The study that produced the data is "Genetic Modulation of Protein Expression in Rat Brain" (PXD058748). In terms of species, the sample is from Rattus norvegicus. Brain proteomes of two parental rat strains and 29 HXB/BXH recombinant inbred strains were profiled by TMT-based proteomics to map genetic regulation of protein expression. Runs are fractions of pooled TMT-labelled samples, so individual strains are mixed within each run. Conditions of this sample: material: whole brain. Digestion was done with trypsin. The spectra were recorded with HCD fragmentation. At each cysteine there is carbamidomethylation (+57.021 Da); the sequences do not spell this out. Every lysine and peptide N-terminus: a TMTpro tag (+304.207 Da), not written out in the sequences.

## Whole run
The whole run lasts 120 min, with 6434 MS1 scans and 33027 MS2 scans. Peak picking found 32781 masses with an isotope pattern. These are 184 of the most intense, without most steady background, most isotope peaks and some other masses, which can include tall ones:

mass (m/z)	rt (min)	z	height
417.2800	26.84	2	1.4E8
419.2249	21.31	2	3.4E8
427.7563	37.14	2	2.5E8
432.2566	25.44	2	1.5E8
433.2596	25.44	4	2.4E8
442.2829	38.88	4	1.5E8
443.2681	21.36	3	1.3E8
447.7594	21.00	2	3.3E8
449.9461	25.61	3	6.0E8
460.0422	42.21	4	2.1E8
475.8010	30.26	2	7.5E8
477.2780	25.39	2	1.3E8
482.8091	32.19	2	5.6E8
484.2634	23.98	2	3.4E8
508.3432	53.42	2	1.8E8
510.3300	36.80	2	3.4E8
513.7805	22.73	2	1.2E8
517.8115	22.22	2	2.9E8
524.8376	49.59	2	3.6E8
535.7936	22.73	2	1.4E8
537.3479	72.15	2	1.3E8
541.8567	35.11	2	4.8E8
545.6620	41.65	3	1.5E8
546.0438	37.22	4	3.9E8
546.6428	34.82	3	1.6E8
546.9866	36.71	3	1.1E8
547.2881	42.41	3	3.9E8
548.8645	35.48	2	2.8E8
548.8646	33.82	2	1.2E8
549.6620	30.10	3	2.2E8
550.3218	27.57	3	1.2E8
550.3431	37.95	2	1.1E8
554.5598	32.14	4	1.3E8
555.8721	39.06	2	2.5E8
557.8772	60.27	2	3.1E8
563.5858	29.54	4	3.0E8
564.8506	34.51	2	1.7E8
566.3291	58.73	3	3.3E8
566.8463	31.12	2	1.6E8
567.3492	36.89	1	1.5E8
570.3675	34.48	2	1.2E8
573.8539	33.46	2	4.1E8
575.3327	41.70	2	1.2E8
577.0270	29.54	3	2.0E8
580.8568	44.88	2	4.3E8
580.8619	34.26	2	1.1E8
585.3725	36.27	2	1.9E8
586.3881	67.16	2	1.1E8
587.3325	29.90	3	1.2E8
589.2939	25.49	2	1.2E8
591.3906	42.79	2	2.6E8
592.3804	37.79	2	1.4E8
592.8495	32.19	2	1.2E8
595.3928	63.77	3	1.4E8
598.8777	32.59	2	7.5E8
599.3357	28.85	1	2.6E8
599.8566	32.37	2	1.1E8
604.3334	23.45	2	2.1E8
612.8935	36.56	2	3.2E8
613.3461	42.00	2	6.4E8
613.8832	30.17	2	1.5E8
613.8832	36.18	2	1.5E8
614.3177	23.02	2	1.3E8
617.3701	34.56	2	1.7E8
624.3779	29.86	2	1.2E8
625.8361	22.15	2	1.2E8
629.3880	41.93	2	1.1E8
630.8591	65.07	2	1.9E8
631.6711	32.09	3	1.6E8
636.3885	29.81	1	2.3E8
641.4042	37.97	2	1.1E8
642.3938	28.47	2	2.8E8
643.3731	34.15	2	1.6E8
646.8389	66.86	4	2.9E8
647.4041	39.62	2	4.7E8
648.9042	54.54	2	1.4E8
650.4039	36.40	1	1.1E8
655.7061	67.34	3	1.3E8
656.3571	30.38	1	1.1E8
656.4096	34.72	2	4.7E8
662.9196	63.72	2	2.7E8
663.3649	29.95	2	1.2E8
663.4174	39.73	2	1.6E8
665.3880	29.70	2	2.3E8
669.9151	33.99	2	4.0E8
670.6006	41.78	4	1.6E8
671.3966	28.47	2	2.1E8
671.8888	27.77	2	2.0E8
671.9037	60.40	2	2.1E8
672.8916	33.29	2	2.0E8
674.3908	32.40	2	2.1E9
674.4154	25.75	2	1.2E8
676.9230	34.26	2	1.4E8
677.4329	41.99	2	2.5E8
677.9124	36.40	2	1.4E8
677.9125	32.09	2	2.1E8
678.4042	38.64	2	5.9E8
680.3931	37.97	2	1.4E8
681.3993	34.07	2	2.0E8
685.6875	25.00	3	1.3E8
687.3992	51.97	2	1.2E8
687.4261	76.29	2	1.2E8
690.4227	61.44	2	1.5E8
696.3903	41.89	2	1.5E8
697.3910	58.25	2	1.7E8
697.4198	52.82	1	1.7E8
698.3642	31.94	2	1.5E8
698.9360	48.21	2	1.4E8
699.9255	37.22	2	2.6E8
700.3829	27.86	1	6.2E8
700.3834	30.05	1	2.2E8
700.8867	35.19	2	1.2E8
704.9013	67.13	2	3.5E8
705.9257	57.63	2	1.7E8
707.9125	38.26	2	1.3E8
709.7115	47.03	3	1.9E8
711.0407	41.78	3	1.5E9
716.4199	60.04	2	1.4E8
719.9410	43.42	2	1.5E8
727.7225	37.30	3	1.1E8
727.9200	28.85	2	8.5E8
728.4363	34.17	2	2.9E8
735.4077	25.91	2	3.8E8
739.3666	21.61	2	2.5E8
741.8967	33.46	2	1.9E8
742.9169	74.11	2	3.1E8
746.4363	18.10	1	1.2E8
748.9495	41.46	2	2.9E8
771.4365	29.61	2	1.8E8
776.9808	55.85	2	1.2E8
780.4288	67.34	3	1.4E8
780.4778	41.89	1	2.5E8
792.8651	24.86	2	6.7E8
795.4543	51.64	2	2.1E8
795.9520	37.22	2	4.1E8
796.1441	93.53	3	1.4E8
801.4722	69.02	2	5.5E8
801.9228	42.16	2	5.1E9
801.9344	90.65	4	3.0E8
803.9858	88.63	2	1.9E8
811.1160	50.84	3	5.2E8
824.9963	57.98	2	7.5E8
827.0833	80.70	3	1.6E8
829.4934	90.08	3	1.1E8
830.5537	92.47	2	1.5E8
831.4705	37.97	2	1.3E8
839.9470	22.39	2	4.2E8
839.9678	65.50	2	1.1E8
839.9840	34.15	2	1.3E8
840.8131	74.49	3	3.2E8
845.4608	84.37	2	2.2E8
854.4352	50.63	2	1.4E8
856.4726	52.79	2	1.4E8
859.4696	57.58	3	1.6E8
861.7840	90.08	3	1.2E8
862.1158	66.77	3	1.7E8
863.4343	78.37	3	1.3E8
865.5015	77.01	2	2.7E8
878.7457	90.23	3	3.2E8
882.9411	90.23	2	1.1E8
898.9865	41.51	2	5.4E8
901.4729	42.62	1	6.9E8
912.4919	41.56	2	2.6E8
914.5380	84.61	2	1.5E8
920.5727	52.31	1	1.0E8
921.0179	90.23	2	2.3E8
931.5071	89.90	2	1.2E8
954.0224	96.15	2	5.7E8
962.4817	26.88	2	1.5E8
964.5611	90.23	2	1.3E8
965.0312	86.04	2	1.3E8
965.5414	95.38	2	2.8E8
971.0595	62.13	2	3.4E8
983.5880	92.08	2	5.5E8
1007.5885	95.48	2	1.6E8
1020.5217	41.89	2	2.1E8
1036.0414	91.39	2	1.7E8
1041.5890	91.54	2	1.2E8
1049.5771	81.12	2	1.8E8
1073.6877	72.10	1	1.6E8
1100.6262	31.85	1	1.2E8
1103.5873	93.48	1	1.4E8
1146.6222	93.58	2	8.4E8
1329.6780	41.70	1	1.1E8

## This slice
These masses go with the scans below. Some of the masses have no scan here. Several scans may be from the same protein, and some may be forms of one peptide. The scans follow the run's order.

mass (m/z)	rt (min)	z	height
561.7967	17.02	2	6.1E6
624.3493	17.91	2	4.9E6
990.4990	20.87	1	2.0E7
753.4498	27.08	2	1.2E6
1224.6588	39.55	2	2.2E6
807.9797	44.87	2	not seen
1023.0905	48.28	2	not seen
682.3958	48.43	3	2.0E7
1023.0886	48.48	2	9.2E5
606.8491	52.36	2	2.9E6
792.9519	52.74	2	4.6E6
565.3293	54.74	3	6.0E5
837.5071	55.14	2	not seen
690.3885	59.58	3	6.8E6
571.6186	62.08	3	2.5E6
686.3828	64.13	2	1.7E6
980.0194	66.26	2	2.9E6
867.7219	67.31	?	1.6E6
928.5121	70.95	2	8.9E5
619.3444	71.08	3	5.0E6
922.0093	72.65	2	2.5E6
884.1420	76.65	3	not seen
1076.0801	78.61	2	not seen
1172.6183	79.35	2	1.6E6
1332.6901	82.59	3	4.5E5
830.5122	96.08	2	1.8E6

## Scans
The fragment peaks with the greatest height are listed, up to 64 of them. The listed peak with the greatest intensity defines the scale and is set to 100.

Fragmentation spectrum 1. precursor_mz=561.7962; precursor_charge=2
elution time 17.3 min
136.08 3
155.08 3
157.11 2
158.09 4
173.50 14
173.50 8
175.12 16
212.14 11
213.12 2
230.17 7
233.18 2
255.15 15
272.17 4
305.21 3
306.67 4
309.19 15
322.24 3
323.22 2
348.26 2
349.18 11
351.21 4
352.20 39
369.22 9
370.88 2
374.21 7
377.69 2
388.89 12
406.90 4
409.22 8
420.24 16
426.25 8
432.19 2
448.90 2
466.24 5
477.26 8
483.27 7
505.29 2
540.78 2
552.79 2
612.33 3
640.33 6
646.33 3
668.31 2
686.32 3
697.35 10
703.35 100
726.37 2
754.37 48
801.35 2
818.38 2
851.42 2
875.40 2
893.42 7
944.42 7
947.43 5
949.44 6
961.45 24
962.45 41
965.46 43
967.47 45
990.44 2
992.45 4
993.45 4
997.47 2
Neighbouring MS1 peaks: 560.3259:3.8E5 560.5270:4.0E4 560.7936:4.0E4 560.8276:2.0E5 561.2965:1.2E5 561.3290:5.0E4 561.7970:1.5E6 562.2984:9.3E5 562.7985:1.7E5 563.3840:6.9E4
Candidate: DGYGGPPR [very high, 99%]
Explained peaks:
175.12  y1
272.17  y2
369.22  y3
426.25  y4
483.27  y5
646.33  y6
703.35  y7
420.24  b1
477.26  b2
640.33  b3
697.35  b4
754.37  b5
851.42  b6
157.11  y1-H2O
158.09  y1-NH3
255.15  y2-NH3
351.21  y3-H2O
352.20  y3-NH3
409.22  y4-NH3
466.24  y5-NH3
686.32  y7-NH3
612.33  a3
726.37  a5
552.79  p-H2O^2
155.08  GP internal
136.08  immonium Y
305.21  intact tag

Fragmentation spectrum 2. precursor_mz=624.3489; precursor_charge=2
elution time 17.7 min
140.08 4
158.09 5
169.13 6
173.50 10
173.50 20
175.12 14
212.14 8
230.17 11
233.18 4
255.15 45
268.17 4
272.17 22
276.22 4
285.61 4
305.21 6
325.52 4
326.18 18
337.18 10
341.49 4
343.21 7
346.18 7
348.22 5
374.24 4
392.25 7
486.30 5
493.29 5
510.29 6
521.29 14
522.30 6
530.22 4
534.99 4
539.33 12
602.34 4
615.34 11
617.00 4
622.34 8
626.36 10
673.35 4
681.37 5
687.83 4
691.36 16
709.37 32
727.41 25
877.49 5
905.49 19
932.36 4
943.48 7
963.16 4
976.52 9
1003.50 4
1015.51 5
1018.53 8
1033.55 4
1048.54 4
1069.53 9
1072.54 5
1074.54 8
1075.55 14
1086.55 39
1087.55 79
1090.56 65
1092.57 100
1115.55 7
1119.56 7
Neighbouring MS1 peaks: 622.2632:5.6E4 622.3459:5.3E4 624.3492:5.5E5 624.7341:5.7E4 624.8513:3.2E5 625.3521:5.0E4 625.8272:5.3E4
Candidate: SETSPVAPR [very high, 99%]
Explained peaks:
175.12  y1
272.17  y2
343.21  y3
539.33  y5
626.36  y6
727.41  y7
392.25  b1
521.29  b2
622.34  b3
709.37  b4
905.49  b6
976.52  b7
158.09  y1-NH3
255.15  y2-NH3
326.18  y3-NH3
522.30  y5-NH3
691.36  b4-H2O
493.29  a2
681.37  a4
877.49  a6
615.34  p-H2O^2
268.17  PVA internal
305.21  intact tag

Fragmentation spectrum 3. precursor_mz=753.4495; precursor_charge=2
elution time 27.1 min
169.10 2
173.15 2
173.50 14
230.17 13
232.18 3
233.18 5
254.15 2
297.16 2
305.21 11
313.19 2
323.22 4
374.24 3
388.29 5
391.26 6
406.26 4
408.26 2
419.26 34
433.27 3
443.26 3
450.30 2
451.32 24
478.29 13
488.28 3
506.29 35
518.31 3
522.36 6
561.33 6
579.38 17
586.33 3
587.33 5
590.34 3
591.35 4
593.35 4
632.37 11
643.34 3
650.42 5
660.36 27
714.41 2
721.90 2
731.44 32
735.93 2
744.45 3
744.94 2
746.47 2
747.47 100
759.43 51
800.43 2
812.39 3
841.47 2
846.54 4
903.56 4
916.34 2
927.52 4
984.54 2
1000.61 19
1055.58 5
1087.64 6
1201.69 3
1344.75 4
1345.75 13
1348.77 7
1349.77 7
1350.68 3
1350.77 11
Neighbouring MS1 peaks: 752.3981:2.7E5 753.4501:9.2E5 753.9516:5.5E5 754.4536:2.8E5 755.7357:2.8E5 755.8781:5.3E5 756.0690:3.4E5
Candidate: NSPGVPAGAK [very high, 99%]
Explained peaks:
451.32  y1
522.36  y2
579.38  y3
650.42  y4
747.47  y5
374.24  y5^2
846.54  y6
903.56  y7
1000.61  y8
1087.64  y9
419.26  b1
506.29  b2
660.36  b4
759.43  b5
927.52  b7
984.54  b8
1055.58  b9
488.28  b2-H2O
643.34  b4-NH3
391.26  a1
478.29  a2
632.37  a4
731.44  a5
744.45  p-H2O^2
744.94  p-NH3^2
169.10  PA internal
254.15  PGV internal
297.16  PAGA internal
305.21  intact tag

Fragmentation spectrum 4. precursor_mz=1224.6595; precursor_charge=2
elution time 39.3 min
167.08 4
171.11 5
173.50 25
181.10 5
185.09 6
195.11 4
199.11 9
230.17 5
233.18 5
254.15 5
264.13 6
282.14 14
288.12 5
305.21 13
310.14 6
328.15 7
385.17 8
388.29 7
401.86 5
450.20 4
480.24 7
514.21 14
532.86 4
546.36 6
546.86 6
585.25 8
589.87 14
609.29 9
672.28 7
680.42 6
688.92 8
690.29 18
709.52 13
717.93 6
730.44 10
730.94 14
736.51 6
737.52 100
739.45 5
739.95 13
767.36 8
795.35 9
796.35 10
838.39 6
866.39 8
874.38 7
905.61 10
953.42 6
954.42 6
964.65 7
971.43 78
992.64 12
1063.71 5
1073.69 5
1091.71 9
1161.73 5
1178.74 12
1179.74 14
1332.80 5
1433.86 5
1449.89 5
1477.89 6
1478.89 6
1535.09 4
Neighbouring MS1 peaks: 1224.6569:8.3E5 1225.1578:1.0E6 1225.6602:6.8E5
Candidate: KPASVSPTTPPSPTEGEAS [high, 90%]
Explained peaks:
690.29  y7
874.38  y9
971.43  y10
737.52  b1
905.61  b3
992.64  b4
1091.71  b5
1178.74  b6
1477.89  b9
739.45  b9^2
288.12  y3-H2O
672.28  y7-H2O
953.42  y10-H2O
1073.69  b5-H2O
730.44  b9-H2O^2
709.52  a1
964.65  a4
1063.71  a5
1449.89  a9
167.08  SP-H2O internal
171.11  PT-CO internal
181.10  PT-H2O internal
185.09  SP internal
195.11  PP internal
199.11  PT internal
264.13  PPS-H2O internal
282.14  PPS internal
310.14  PTE-H2O internal
328.15  PTE internal
385.17  PTEG internal
480.24  PPSPT internal
514.21  PTEGE internal
585.25  PTEGEA internal
609.29  PPSPTE internal
305.21  intact tag
730.94  b9-H2O^2 isotope
954.42  y10-H2O isotope
1179.74  b6 isotope
1478.89  b9 isotope

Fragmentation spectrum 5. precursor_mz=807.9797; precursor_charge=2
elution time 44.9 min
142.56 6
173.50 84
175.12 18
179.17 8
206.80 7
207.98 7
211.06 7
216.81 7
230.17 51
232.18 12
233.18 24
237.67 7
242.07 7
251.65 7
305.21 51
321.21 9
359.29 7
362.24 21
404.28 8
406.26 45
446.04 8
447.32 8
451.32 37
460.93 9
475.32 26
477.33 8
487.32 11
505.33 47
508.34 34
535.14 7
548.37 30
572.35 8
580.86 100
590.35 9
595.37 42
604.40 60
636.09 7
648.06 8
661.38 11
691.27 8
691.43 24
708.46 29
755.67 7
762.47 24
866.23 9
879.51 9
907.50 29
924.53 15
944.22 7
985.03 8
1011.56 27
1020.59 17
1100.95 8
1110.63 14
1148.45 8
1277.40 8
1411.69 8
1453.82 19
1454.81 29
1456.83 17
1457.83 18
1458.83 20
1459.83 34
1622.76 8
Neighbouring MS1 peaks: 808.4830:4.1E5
Candidate: TVVSSEISGK [very high, 99%]
Explained peaks:
451.32  y1
508.34  y2
595.37  y3
708.46  y4
924.53  y6
1011.56  y7
1110.63  y8
406.26  b1
505.33  b2
604.40  b3
691.43  b4
907.50  b6
1020.59  b7
487.32  b2-H2O
477.33  a2
879.51  a6
305.21  intact tag

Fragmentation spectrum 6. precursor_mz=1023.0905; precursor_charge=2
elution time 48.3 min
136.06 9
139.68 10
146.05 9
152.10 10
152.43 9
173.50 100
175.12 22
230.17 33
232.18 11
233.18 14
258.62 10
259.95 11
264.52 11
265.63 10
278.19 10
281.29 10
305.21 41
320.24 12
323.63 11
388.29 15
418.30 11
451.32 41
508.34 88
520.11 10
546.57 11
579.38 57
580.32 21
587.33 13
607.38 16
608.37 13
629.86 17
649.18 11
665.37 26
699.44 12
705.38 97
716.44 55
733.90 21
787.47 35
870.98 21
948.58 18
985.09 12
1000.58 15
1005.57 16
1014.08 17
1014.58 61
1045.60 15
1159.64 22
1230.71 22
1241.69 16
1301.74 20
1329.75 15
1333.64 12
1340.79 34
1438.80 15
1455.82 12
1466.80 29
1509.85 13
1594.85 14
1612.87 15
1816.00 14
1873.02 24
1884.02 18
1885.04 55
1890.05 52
Candidate: REDLLNNVAHAGK [very high, 99%]
Explained peaks:
451.32  y1
508.34  y2
579.38  y3
716.44  y4
787.47  y5
1000.58  y7
1340.79  y10
1455.82  y11
705.38  b3
1045.60  b6
1159.64  b7
580.32  b7^2
629.86  b8^2
1329.75  b9
665.37  b9^2
1466.80  b10
733.90  b10^2
1594.85  b12
1438.80  y11-NH3
1241.69  b8-NH3
1301.74  a9
1014.08  p-H2O^2
1014.58  p-NH3^2
305.21  intact tag

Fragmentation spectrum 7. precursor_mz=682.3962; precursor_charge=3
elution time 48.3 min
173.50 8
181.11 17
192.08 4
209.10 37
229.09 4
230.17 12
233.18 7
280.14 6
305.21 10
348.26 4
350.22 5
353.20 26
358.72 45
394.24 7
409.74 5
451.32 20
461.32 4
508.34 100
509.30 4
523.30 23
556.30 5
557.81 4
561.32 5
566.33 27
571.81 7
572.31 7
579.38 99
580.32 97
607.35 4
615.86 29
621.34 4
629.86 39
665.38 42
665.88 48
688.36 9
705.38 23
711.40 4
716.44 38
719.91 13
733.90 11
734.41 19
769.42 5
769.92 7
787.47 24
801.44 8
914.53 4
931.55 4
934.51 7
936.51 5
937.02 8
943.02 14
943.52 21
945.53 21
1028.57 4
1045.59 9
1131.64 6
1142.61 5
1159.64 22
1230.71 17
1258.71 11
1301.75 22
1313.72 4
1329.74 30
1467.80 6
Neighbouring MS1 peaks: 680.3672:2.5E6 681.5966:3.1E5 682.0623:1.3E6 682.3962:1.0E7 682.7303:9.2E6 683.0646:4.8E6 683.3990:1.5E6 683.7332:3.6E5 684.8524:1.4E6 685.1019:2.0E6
The same neutral mass as scan 6, in a different charge state and at about the same time. The peaks in common include that scan's b9, b9^2, b10^2, y1, y2, y3, y4 and y5.
Candidate: REDLLNNVAHAGK [very high, 99%]
Explained peaks:
451.32  y1
508.34  y2
579.38  y3
716.44  y4
358.72  y4^2
787.47  y5
394.24  y5^2
557.81  y8^2
461.32  b1
705.38  b3
353.20  b3^2
409.74  b4^2
931.55  b5
1045.59  b6
523.30  b6^2
1159.64  b7
580.32  b7^2
1258.71  b8
629.86  b8^2
1329.74  b9
665.38  b9^2
733.90  b10^2
769.42  b11^2
719.91  y11-NH3^2
688.36  b3-NH3
801.44  b4-NH3
914.53  b5-NH3
1028.57  b6-NH3
1142.61  b7-NH3
571.81  b7-NH3^2
621.34  b8-NH3^2
1131.64  a7
1230.71  a8
1301.75  a9
181.11  AH-CO internal
209.10  AH internal
229.09  NN internal
280.14  AHA internal
305.21  intact tag
572.31  b7-NH3^2 isotope
665.88  b9^2 isotope
734.41  b10^2 isotope
769.92  b11^2 isotope

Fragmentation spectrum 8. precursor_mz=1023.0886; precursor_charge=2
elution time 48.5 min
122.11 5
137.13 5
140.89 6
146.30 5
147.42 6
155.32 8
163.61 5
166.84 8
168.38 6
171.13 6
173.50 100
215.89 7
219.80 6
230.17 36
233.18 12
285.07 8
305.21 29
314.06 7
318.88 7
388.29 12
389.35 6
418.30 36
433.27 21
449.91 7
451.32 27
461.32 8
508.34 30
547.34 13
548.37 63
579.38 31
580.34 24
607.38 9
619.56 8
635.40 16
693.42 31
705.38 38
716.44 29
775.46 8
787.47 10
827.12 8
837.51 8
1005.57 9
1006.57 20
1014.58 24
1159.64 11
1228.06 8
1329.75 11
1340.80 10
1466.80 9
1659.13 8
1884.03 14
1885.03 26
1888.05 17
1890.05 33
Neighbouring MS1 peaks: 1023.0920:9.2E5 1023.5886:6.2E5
Same precursor as scan 6 and at about the same time. Shared peaks include that scan's b9, b10, y1, y2, y3, y4, y5 and y10.
Candidate: REDLLNNVAHAGK [very high, 99%]
Explained peaks:
451.32  y1
508.34  y2
579.38  y3
716.44  y4
787.47  y5
1340.80  y10
461.32  b1
705.38  b3
1159.64  b7
1329.75  b9
1466.80  b10
1014.58  p-NH3^2
305.21  intact tag

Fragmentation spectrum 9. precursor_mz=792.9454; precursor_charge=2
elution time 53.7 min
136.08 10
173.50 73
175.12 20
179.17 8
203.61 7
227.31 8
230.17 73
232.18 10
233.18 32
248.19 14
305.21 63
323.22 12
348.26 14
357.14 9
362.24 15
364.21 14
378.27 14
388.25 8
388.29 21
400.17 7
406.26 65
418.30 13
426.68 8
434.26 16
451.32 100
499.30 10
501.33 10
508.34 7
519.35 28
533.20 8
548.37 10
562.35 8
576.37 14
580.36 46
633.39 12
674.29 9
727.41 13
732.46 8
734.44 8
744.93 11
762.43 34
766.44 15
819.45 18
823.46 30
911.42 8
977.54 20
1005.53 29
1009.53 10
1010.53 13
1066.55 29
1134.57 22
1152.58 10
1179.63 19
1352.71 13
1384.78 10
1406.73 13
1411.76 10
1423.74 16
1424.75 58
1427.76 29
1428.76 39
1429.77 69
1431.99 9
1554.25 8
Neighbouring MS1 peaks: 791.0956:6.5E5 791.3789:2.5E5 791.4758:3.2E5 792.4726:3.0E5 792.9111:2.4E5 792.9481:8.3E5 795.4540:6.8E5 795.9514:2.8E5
Candidate: TLGGEGWEK [very high, 99%]
Explained peaks:
451.32  y1
580.36  y2
766.44  y3
823.46  y4
1009.53  y6
1066.55  y7
1179.63  y8
406.26  b1
519.35  b2
576.37  b3
633.39  b4
762.43  b5
819.45  b6
1005.53  b7
1134.57  b8
562.35  y2-H2O
501.33  b2-H2O
378.27  a1
548.37  a3
734.44  a5
977.54  a7
305.21  intact tag
1010.53  y6 isotope

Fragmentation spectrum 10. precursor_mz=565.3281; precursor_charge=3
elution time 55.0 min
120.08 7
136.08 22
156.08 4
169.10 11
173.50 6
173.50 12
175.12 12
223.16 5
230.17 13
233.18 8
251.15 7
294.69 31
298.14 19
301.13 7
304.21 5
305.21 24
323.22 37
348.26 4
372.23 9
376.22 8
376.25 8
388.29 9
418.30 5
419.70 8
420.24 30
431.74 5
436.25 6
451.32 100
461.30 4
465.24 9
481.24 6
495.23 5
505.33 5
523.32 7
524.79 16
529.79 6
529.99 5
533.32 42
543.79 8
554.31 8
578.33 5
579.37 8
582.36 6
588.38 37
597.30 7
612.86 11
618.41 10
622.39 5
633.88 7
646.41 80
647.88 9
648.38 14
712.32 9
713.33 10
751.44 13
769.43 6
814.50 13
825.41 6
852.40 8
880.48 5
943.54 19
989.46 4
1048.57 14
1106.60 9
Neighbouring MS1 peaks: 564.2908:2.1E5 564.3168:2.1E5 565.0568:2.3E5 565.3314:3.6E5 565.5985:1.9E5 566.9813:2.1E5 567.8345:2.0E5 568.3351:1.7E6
Candidate: DLLPAEYHK [very high, 99%]
Explained peaks:
451.32  y1
588.38  y2
294.69  y2^2
751.44  y3
376.22  y3^2
880.48  y4
1048.57  y6
524.79  y6^2
420.24  b1
533.32  b2
646.41  b3
814.50  b5
943.54  b6
1106.60  b7
431.74  y4-H2O^2
505.33  a2
618.41  a3
169.10  PA internal
298.14  PAE internal
301.13  YH internal
136.08  immonium Y
305.21  intact tag

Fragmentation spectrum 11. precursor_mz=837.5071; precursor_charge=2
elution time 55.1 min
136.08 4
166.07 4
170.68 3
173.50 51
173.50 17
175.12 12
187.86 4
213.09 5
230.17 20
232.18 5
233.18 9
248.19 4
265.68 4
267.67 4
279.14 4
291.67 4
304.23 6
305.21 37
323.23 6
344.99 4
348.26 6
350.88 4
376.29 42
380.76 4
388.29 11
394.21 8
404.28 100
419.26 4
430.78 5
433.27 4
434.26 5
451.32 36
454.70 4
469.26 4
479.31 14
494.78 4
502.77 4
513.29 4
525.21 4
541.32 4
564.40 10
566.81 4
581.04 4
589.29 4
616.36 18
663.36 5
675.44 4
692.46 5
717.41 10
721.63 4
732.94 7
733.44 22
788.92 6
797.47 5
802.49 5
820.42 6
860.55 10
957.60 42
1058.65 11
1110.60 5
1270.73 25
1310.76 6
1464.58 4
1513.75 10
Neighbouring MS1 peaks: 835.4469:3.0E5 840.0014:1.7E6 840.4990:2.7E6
Candidate: VPDTPPAQLK [very high, 99%]
Explained peaks:
451.32  y1
564.40  y2
692.46  y3
860.55  y5
430.78  y5^2
957.60  y6
479.31  y6^2
1058.65  y7
1270.73  y9
404.28  b1
616.36  b3
717.41  b4
1110.60  b8
675.44  y3-NH3
376.29  a1
213.09  PD internal
394.21  PPAQ internal
305.21  intact tag

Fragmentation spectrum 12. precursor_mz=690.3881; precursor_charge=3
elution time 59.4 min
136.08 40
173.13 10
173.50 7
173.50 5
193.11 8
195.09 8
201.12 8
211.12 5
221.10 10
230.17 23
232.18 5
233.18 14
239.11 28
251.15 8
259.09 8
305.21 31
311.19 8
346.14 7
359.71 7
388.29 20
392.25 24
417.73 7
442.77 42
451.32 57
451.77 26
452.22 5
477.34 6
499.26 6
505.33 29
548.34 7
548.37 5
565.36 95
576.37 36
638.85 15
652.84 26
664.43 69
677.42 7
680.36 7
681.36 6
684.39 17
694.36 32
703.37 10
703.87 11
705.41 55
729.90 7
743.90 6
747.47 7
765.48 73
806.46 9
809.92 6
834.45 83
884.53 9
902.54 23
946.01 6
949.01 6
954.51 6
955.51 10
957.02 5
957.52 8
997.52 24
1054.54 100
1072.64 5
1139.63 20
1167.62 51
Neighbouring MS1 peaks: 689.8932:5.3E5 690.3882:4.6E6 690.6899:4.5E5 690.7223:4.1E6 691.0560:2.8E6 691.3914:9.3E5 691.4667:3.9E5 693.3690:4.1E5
Candidate: SLAEEYGLHTVNK [very high, 99%]
Explained peaks:
451.32  y1
565.36  y2
664.43  y3
765.48  y4
902.54  y5
451.77  y5^2
1072.64  y7
392.25  b1
505.33  b2
576.37  b3
705.41  b4
834.45  b5
997.52  b6
1054.54  b7
1167.62  b8
652.84  b9^2
703.37  b10^2
809.92  b12^2
548.34  y2-NH3
747.47  y4-H2O
884.53  y5-H2O
442.77  y5-H2O^2
694.36  b10-H2O^2
743.90  b11-H2O^2
477.34  a2
548.37  a3
677.42  a4
806.46  a5
1139.63  a8
684.39  p-H2O^3
173.13  TV-CO internal
201.12  TV internal
211.12  HT-CO internal
221.10  HT-H2O internal
239.11  HT internal
251.15  LH internal
259.09  EE internal
452.22  HTVN internal
136.08  immonium Y
305.21  intact tag
703.87  b10^2 isotope

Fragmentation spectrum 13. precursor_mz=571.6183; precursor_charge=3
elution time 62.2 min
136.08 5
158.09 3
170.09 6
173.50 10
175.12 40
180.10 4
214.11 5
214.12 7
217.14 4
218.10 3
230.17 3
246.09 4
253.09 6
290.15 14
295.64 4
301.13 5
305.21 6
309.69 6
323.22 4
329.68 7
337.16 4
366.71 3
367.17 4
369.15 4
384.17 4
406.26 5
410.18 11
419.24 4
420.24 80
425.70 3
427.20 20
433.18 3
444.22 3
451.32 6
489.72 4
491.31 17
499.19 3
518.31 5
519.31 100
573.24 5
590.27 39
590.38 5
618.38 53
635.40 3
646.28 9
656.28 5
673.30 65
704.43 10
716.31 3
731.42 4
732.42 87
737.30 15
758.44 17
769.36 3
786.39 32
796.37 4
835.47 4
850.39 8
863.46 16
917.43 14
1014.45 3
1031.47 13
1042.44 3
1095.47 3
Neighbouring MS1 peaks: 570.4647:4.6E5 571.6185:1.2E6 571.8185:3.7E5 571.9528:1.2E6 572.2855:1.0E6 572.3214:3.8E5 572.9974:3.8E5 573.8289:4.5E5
Candidate: DVVNMLM(ox)YHDR [very high, 99%]
Explained peaks:
175.12  y1
290.15  y2
427.20  y3
214.11  y3^2
590.27  y4
295.64  y4^2
737.30  y5
369.15  y5^2
850.39  y6
425.70  y6^2
1095.47  y8
420.24  b1
519.31  b2
618.38  b3
732.42  b4
863.46  b5
158.09  y1-NH3
410.18  y3-NH3
573.24  y4-NH3
673.30  y5-CH4SO
337.16  y5-CH4SO^2
786.39  y6-CH4SO
917.43  y7-CH4SO
1031.47  y8-CH4SO
491.31  a2
590.38  a3
704.43  a4
835.47  a5
214.12  VN internal
218.10  NM-CO internal
246.09  NM internal
253.09  HD internal
301.13  YH internal
136.08  immonium Y
305.21  intact tag

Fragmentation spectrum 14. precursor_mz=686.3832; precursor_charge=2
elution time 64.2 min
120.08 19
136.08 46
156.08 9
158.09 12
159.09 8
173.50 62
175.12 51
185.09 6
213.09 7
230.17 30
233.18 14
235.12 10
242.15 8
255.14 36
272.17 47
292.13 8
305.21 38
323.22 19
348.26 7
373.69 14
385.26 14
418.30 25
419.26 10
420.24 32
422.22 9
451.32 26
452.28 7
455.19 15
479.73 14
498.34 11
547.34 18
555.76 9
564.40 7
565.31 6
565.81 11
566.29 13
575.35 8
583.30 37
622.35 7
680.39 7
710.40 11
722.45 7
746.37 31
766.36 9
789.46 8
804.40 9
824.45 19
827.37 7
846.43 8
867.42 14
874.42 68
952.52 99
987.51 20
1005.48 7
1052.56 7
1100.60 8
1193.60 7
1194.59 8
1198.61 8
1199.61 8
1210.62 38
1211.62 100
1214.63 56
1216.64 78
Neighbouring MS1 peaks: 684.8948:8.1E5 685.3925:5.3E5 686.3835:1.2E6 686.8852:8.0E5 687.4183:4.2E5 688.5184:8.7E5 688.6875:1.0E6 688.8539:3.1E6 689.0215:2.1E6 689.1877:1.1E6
Candidate: DYYQIIPR [very high, 99%]
Explained peaks:
175.12  y1
272.17  y2
385.26  y3
498.34  y4
789.46  y6
952.52  y7
420.24  b1
583.30  b2
746.37  b3
874.42  b4
987.51  b5
1100.60  b6
158.09  y1-NH3
255.14  y2-NH3
846.43  a4
455.19  YYQ internal
136.08  immonium Y
305.21  intact tag

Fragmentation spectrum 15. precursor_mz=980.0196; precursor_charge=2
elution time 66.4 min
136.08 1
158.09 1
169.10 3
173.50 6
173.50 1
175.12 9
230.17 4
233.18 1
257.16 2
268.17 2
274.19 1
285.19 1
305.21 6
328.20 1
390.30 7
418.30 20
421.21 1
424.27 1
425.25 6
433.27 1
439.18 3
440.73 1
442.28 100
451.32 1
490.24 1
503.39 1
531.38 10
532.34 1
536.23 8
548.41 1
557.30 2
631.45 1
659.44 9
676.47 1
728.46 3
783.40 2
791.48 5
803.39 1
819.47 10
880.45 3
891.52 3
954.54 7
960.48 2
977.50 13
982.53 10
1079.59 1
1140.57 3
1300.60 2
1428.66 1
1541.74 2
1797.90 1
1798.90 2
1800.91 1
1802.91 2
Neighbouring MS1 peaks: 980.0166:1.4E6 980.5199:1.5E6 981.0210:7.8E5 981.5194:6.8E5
Candidate: LLQCYPPPEDPAVR [very high, 99%]
Explained peaks:
175.12  y1
274.19  y2
442.28  y4
557.30  y5
783.40  y7
880.45  y8
440.73  y8^2
977.50  y9
1140.57  y10
1300.60  y11
1428.66  y12
1541.74  y13
418.30  b1
531.38  b2
659.44  b3
819.47  b4
982.53  b5
1079.59  b6
158.09  y1-NH3
257.16  y2-NH3
328.20  y3-NH3
424.27  y4-H2O
425.25  y4-NH3
960.48  y9-NH3
390.30  a1
503.39  a2
631.45  a3
791.48  a4
954.54  a5
169.10  PA internal
268.17  PAV internal
421.21  PPPE internal
439.18  PPED internal
536.23  PPPED internal
136.08  immonium Y
305.21  intact tag

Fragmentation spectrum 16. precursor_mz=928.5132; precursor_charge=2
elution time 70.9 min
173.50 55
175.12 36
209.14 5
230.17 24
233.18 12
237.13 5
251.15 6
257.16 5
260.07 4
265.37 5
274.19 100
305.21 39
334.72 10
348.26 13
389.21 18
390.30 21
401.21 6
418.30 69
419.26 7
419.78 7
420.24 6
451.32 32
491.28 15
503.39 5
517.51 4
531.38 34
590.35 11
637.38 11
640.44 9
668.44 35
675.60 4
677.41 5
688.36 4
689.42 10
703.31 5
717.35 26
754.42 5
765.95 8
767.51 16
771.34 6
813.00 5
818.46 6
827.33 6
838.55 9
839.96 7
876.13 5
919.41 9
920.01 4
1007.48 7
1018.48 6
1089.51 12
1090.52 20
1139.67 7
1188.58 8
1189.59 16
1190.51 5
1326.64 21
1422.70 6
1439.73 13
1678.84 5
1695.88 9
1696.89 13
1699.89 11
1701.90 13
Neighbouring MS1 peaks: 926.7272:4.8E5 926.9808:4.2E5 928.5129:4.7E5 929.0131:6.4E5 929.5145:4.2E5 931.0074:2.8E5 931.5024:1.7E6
Candidate: LLHVAVSDVNDDVR [very high, 99%]
Explained peaks:
175.12  y1
274.19  y2
389.21  y3
717.35  y6
919.41  y8
1018.48  y9
1089.51  y10
1188.58  y11
418.30  b1
531.38  b2
668.44  b3
767.51  b4
838.55  b5
1139.67  b8
257.16  y2-NH3
390.30  a1
503.39  a2
640.44  a3
920.01  p-NH3^2
209.14  HV-CO internal
237.13  HV internal
251.15  LH internal
305.21  intact tag

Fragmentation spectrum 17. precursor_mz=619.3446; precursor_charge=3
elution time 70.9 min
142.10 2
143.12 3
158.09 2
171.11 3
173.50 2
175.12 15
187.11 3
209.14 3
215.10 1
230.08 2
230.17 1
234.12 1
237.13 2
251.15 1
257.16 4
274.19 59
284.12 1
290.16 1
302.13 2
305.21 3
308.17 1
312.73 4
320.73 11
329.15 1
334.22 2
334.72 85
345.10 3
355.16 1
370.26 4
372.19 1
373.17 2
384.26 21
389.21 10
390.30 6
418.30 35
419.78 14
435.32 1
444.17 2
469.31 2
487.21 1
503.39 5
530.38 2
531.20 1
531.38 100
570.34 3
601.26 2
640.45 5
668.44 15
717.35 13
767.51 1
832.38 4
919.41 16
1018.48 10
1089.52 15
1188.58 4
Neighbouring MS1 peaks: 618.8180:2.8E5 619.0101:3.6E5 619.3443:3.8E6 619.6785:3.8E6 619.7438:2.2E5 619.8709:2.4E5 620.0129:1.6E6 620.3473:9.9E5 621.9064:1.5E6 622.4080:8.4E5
The same neutral mass as scan 16, in a different charge state and at about the same time. Recurring here: that scan's y1, y2, y3, y6, y8, y9, y10 and y11.
Candidate: LLHVAVSDVNDDVR [very high, 99%]
Explained peaks:
175.12  y1
274.19  y2
389.21  y3
717.35  y6
832.38  y7
919.41  y8
1018.48  y9
1089.52  y10
1188.58  y11
418.30  b1
531.38  b2
668.44  b3
334.72  b3^2
767.51  b4
384.26  b4^2
419.78  b5^2
469.31  b6^2
570.34  b8^2
158.09  y1-NH3
257.16  y2-NH3
372.19  y3-NH3
487.21  y4-NH3
601.26  y5-NH3
390.30  a1
503.39  a2
640.45  a3
143.12  VA-CO internal
171.11  VA internal
187.11  VS internal
209.14  HV-CO internal
215.10  DV internal
230.08  ND internal
237.13  HV internal
251.15  LH internal
284.12  VSD-H2O internal
302.13  VSD internal
308.17  HVA internal
329.15  DVN internal
345.10  NDD internal
373.17  AVSD internal
444.17  DVND internal
305.21  intact tag

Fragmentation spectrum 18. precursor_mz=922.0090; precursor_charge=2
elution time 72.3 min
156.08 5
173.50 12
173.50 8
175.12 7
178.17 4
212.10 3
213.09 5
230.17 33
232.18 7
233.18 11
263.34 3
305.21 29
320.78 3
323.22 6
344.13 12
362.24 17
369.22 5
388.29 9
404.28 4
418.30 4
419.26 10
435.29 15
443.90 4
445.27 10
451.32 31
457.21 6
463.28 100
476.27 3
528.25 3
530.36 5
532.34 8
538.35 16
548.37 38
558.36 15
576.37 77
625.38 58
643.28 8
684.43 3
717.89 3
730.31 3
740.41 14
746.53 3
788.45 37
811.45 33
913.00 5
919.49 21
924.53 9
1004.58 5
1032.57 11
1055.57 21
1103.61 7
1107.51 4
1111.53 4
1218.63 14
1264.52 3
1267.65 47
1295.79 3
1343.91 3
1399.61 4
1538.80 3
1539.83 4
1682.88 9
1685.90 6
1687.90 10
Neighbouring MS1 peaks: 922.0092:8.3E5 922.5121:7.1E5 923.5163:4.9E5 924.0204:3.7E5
Candidate: GTIPDMIADSSK [very high, 99%]
Explained peaks:
451.32  y1
538.35  y2
625.38  y3
740.41  y4
811.45  y5
924.53  y6
1055.57  y7
1267.65  y9
362.24  b1
463.28  b2
576.37  b3
788.45  b5
919.49  b6
1032.57  b7
1103.61  b8
1218.63  b9
445.27  b2-H2O
558.36  b3-H2O
435.29  a2
548.37  a3
1004.58  a7
913.00  p-H2O^2
213.09  PD internal
344.13  PDM internal
457.21  IPDM internal
528.25  PDMIA internal
643.28  PDMIAD internal
305.21  intact tag

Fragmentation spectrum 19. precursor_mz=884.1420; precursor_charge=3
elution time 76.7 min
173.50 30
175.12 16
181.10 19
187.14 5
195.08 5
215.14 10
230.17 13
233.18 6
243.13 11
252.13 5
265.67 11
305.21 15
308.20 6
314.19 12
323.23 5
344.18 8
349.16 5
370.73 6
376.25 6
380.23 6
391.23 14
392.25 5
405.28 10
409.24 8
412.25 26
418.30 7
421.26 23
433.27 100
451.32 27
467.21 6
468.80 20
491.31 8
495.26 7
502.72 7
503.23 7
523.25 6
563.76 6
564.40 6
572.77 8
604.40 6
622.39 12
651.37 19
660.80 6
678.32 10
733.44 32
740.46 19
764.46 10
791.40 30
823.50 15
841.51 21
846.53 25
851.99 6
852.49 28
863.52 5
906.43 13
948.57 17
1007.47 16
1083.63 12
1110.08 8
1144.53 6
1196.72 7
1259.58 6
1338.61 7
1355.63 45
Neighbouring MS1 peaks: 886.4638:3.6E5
Candidate: QPPLTLELVPNHTDSLNSSQR [very high, 99%]
Explained peaks:
175.12  y1
791.40  y7
906.43  y8
1007.47  y9
1144.53  y10
572.77  y10^2
1355.63  y12
678.32  y12^2
433.27  b1
740.46  b4
841.51  b5
1083.63  b7
1196.72  b8
563.76  y10-H2O^2
1338.61  y12-NH3
823.50  b5-H2O
405.28  a1
308.20  PPL internal
344.18  TLE internal
349.16  PNH internal
409.24  PPLT internal
651.37  PPLTLE internal
305.21  intact tag

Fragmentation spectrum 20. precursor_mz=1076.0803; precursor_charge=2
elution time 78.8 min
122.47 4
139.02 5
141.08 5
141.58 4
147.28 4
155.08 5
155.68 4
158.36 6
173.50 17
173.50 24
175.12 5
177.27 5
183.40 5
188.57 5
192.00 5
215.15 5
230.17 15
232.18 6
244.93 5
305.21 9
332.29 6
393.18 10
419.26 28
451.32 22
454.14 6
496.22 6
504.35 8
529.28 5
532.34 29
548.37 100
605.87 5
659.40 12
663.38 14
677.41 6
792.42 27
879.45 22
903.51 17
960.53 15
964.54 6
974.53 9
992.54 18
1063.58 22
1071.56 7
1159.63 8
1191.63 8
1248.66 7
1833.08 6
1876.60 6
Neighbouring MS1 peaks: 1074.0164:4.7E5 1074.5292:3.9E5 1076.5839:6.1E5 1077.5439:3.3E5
Candidate: NLMESLAQGPEEPK [very high, 99%]
Explained peaks:
451.32  y1
548.37  y2
677.41  y3
903.51  y5
960.53  y6
1159.63  y8
419.26  b1
532.34  b2
663.38  b3
792.42  b4
879.45  b5
992.54  b6
1063.58  b7
1191.63  b8
1248.66  b9
659.40  y3-H2O
1071.56  y7-NH3
974.53  b6-H2O
504.35  a2
964.54  a6
155.08  GP internal
305.21  intact tag

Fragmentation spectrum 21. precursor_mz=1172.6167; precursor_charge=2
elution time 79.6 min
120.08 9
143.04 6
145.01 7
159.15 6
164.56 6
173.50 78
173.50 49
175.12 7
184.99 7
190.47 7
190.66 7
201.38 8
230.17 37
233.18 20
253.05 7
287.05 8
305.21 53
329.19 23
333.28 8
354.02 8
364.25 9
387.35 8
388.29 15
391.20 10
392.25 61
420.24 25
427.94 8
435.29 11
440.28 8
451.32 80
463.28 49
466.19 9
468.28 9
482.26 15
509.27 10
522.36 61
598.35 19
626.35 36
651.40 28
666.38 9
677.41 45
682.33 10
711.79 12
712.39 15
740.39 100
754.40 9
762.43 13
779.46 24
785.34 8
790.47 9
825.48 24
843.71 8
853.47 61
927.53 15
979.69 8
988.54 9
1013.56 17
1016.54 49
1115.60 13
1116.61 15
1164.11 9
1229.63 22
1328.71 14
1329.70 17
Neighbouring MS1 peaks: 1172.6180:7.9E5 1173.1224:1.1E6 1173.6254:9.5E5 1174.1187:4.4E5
Candidate: SAYNIYVSESFQEAK [very high, 99%]
Explained peaks:
451.32  y1
522.36  y2
651.40  y3
779.46  y4
1013.56  y6
1229.63  y8
1328.71  y9
392.25  b1
463.28  b2
626.35  b3
740.39  b4
853.47  b5
1016.54  b6
1115.60  b7
762.43  y4-NH3
364.25  a1
435.29  a2
598.35  a3
712.39  a4
825.48  a5
988.54  a6
1164.11  p-NH3^2
391.20  YNI internal
120.08  immonium F
305.21  intact tag
1116.61  b7 isotope
1329.70  y9 isotope

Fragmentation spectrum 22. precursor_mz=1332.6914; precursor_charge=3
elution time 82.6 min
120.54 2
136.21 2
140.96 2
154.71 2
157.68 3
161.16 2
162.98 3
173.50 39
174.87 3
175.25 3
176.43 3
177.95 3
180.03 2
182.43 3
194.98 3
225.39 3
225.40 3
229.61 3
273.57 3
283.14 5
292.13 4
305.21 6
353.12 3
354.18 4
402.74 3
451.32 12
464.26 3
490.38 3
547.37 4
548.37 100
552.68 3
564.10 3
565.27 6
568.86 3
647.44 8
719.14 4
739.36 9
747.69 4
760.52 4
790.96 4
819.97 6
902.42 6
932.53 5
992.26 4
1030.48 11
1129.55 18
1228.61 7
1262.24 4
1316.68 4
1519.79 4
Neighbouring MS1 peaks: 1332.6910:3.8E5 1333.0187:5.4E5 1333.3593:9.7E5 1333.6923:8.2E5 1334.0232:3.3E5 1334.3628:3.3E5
Candidate: FGDDYQVVTTSSSGSGLQPQGPGQGPQQQLVPK [high, 90%]
Explained peaks:
451.32  y1
548.37  y2
647.44  y3
760.52  y4
790.96  y12^2
739.36  b4
902.42  b5
1030.48  b6
1129.55  b7
1228.61  b8
283.14  PQG internal
292.13  YQ internal
354.18  QPQ internal
565.27  PQGPGQ internal
305.21  intact tag

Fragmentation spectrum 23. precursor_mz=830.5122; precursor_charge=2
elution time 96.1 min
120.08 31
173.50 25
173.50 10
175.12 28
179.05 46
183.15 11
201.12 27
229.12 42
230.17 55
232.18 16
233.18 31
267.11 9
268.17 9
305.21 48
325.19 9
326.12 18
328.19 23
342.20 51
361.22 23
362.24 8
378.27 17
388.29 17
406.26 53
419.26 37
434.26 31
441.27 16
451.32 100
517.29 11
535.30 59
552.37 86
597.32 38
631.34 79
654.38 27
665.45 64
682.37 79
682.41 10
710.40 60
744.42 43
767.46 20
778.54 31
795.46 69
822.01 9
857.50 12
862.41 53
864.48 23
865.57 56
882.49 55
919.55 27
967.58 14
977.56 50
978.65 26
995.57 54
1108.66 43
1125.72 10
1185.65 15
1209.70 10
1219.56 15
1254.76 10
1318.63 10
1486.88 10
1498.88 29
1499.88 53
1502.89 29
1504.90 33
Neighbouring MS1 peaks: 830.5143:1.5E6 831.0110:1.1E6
Candidate: TEFLSLLTK [very high, 99%]
Explained peaks:
451.32  y1
552.37  y2
665.45  y3
778.54  y4
865.57  y5
978.65  y6
1125.72  y7
1254.76  y8
406.26  b1
535.30  b2
682.37  b3
795.46  b4
882.49  b5
995.57  b6
1108.66  b7
1209.70  b8
517.29  b2-H2O
864.48  b5-H2O
977.56  b6-H2O
378.27  a1
654.38  a3
767.46  a4
967.58  a6
201.12  LS internal
120.08  immonium F
305.21  intact tag

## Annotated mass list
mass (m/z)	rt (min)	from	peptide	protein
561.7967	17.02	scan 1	DGYGGPPR	Rbmx
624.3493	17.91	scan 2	SETSPVAPR	Rapgef2
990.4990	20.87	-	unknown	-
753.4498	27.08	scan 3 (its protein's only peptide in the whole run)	NSPGVPAGAK	Golga2 (rests on one peptide)
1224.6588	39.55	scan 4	KPASVSPTTPPSPTEGEAS	Dync1li1
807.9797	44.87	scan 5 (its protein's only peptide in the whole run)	TVVSSEISGK	Pik3cb (rests on one peptide)
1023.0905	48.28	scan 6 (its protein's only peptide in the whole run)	REDLLNNVAHAGK	Abat (rests on one peptide)
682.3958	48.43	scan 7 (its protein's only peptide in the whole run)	REDLLNNVAHAGK	Abat (rests on one peptide)
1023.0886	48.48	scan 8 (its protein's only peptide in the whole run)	REDLLNNVAHAGK	Abat (rests on one peptide)
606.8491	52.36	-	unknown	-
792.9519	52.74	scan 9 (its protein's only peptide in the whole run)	TLGGEGWEK	FAD synthase (A6J6F7) (rests on one peptide)
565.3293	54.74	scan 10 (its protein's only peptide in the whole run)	DLLPAEYHK	Rrp12 (rests on one peptide)
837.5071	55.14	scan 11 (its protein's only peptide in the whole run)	VPDTPPAQLK	Fhod3 (rests on one peptide)
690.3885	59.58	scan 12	SLAEEYGLHTVNK	Nae1
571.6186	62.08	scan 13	DVVNMLM(ox)YHDR	Pygb
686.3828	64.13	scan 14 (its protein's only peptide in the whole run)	DYYQIIPR	Poglut1 (rests on one peptide)
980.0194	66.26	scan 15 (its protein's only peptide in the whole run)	LLQCYPPPEDPAVR	Ap2a2 (rests on one peptide)
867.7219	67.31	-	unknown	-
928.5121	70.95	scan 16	LLHVAVSDVNDDVR	Psmd1
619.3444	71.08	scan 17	LLHVAVSDVNDDVR	Psmd1
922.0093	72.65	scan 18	GTIPDMIADSSK	Nae1
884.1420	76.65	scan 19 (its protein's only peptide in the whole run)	QPPLTLELVPNHTDSLNSSQR	Ralgapb (rests on one peptide)
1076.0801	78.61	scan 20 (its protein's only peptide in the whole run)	NLMESLAQGPEEPK	Map3k5 (rests on one peptide)
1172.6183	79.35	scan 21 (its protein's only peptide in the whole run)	SAYNIYVSESFQEAK	Tfam (rests on one peptide)
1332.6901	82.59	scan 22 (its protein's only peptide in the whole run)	FGDDYQVVTTSSSGSGLQPQGPGQGPQQQLVPK	Kcnj3 (rests on one peptide)
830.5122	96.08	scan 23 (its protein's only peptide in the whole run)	TEFLSLLTK	Myo1e (rests on one peptide)

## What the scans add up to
- Scans 12 and 18: 2 peptides of NEDD8-activating enzyme E1 regulatory subunit (Nae1, A1L122). These scans cover residues 327-338 and 397-409 of its 534 residues.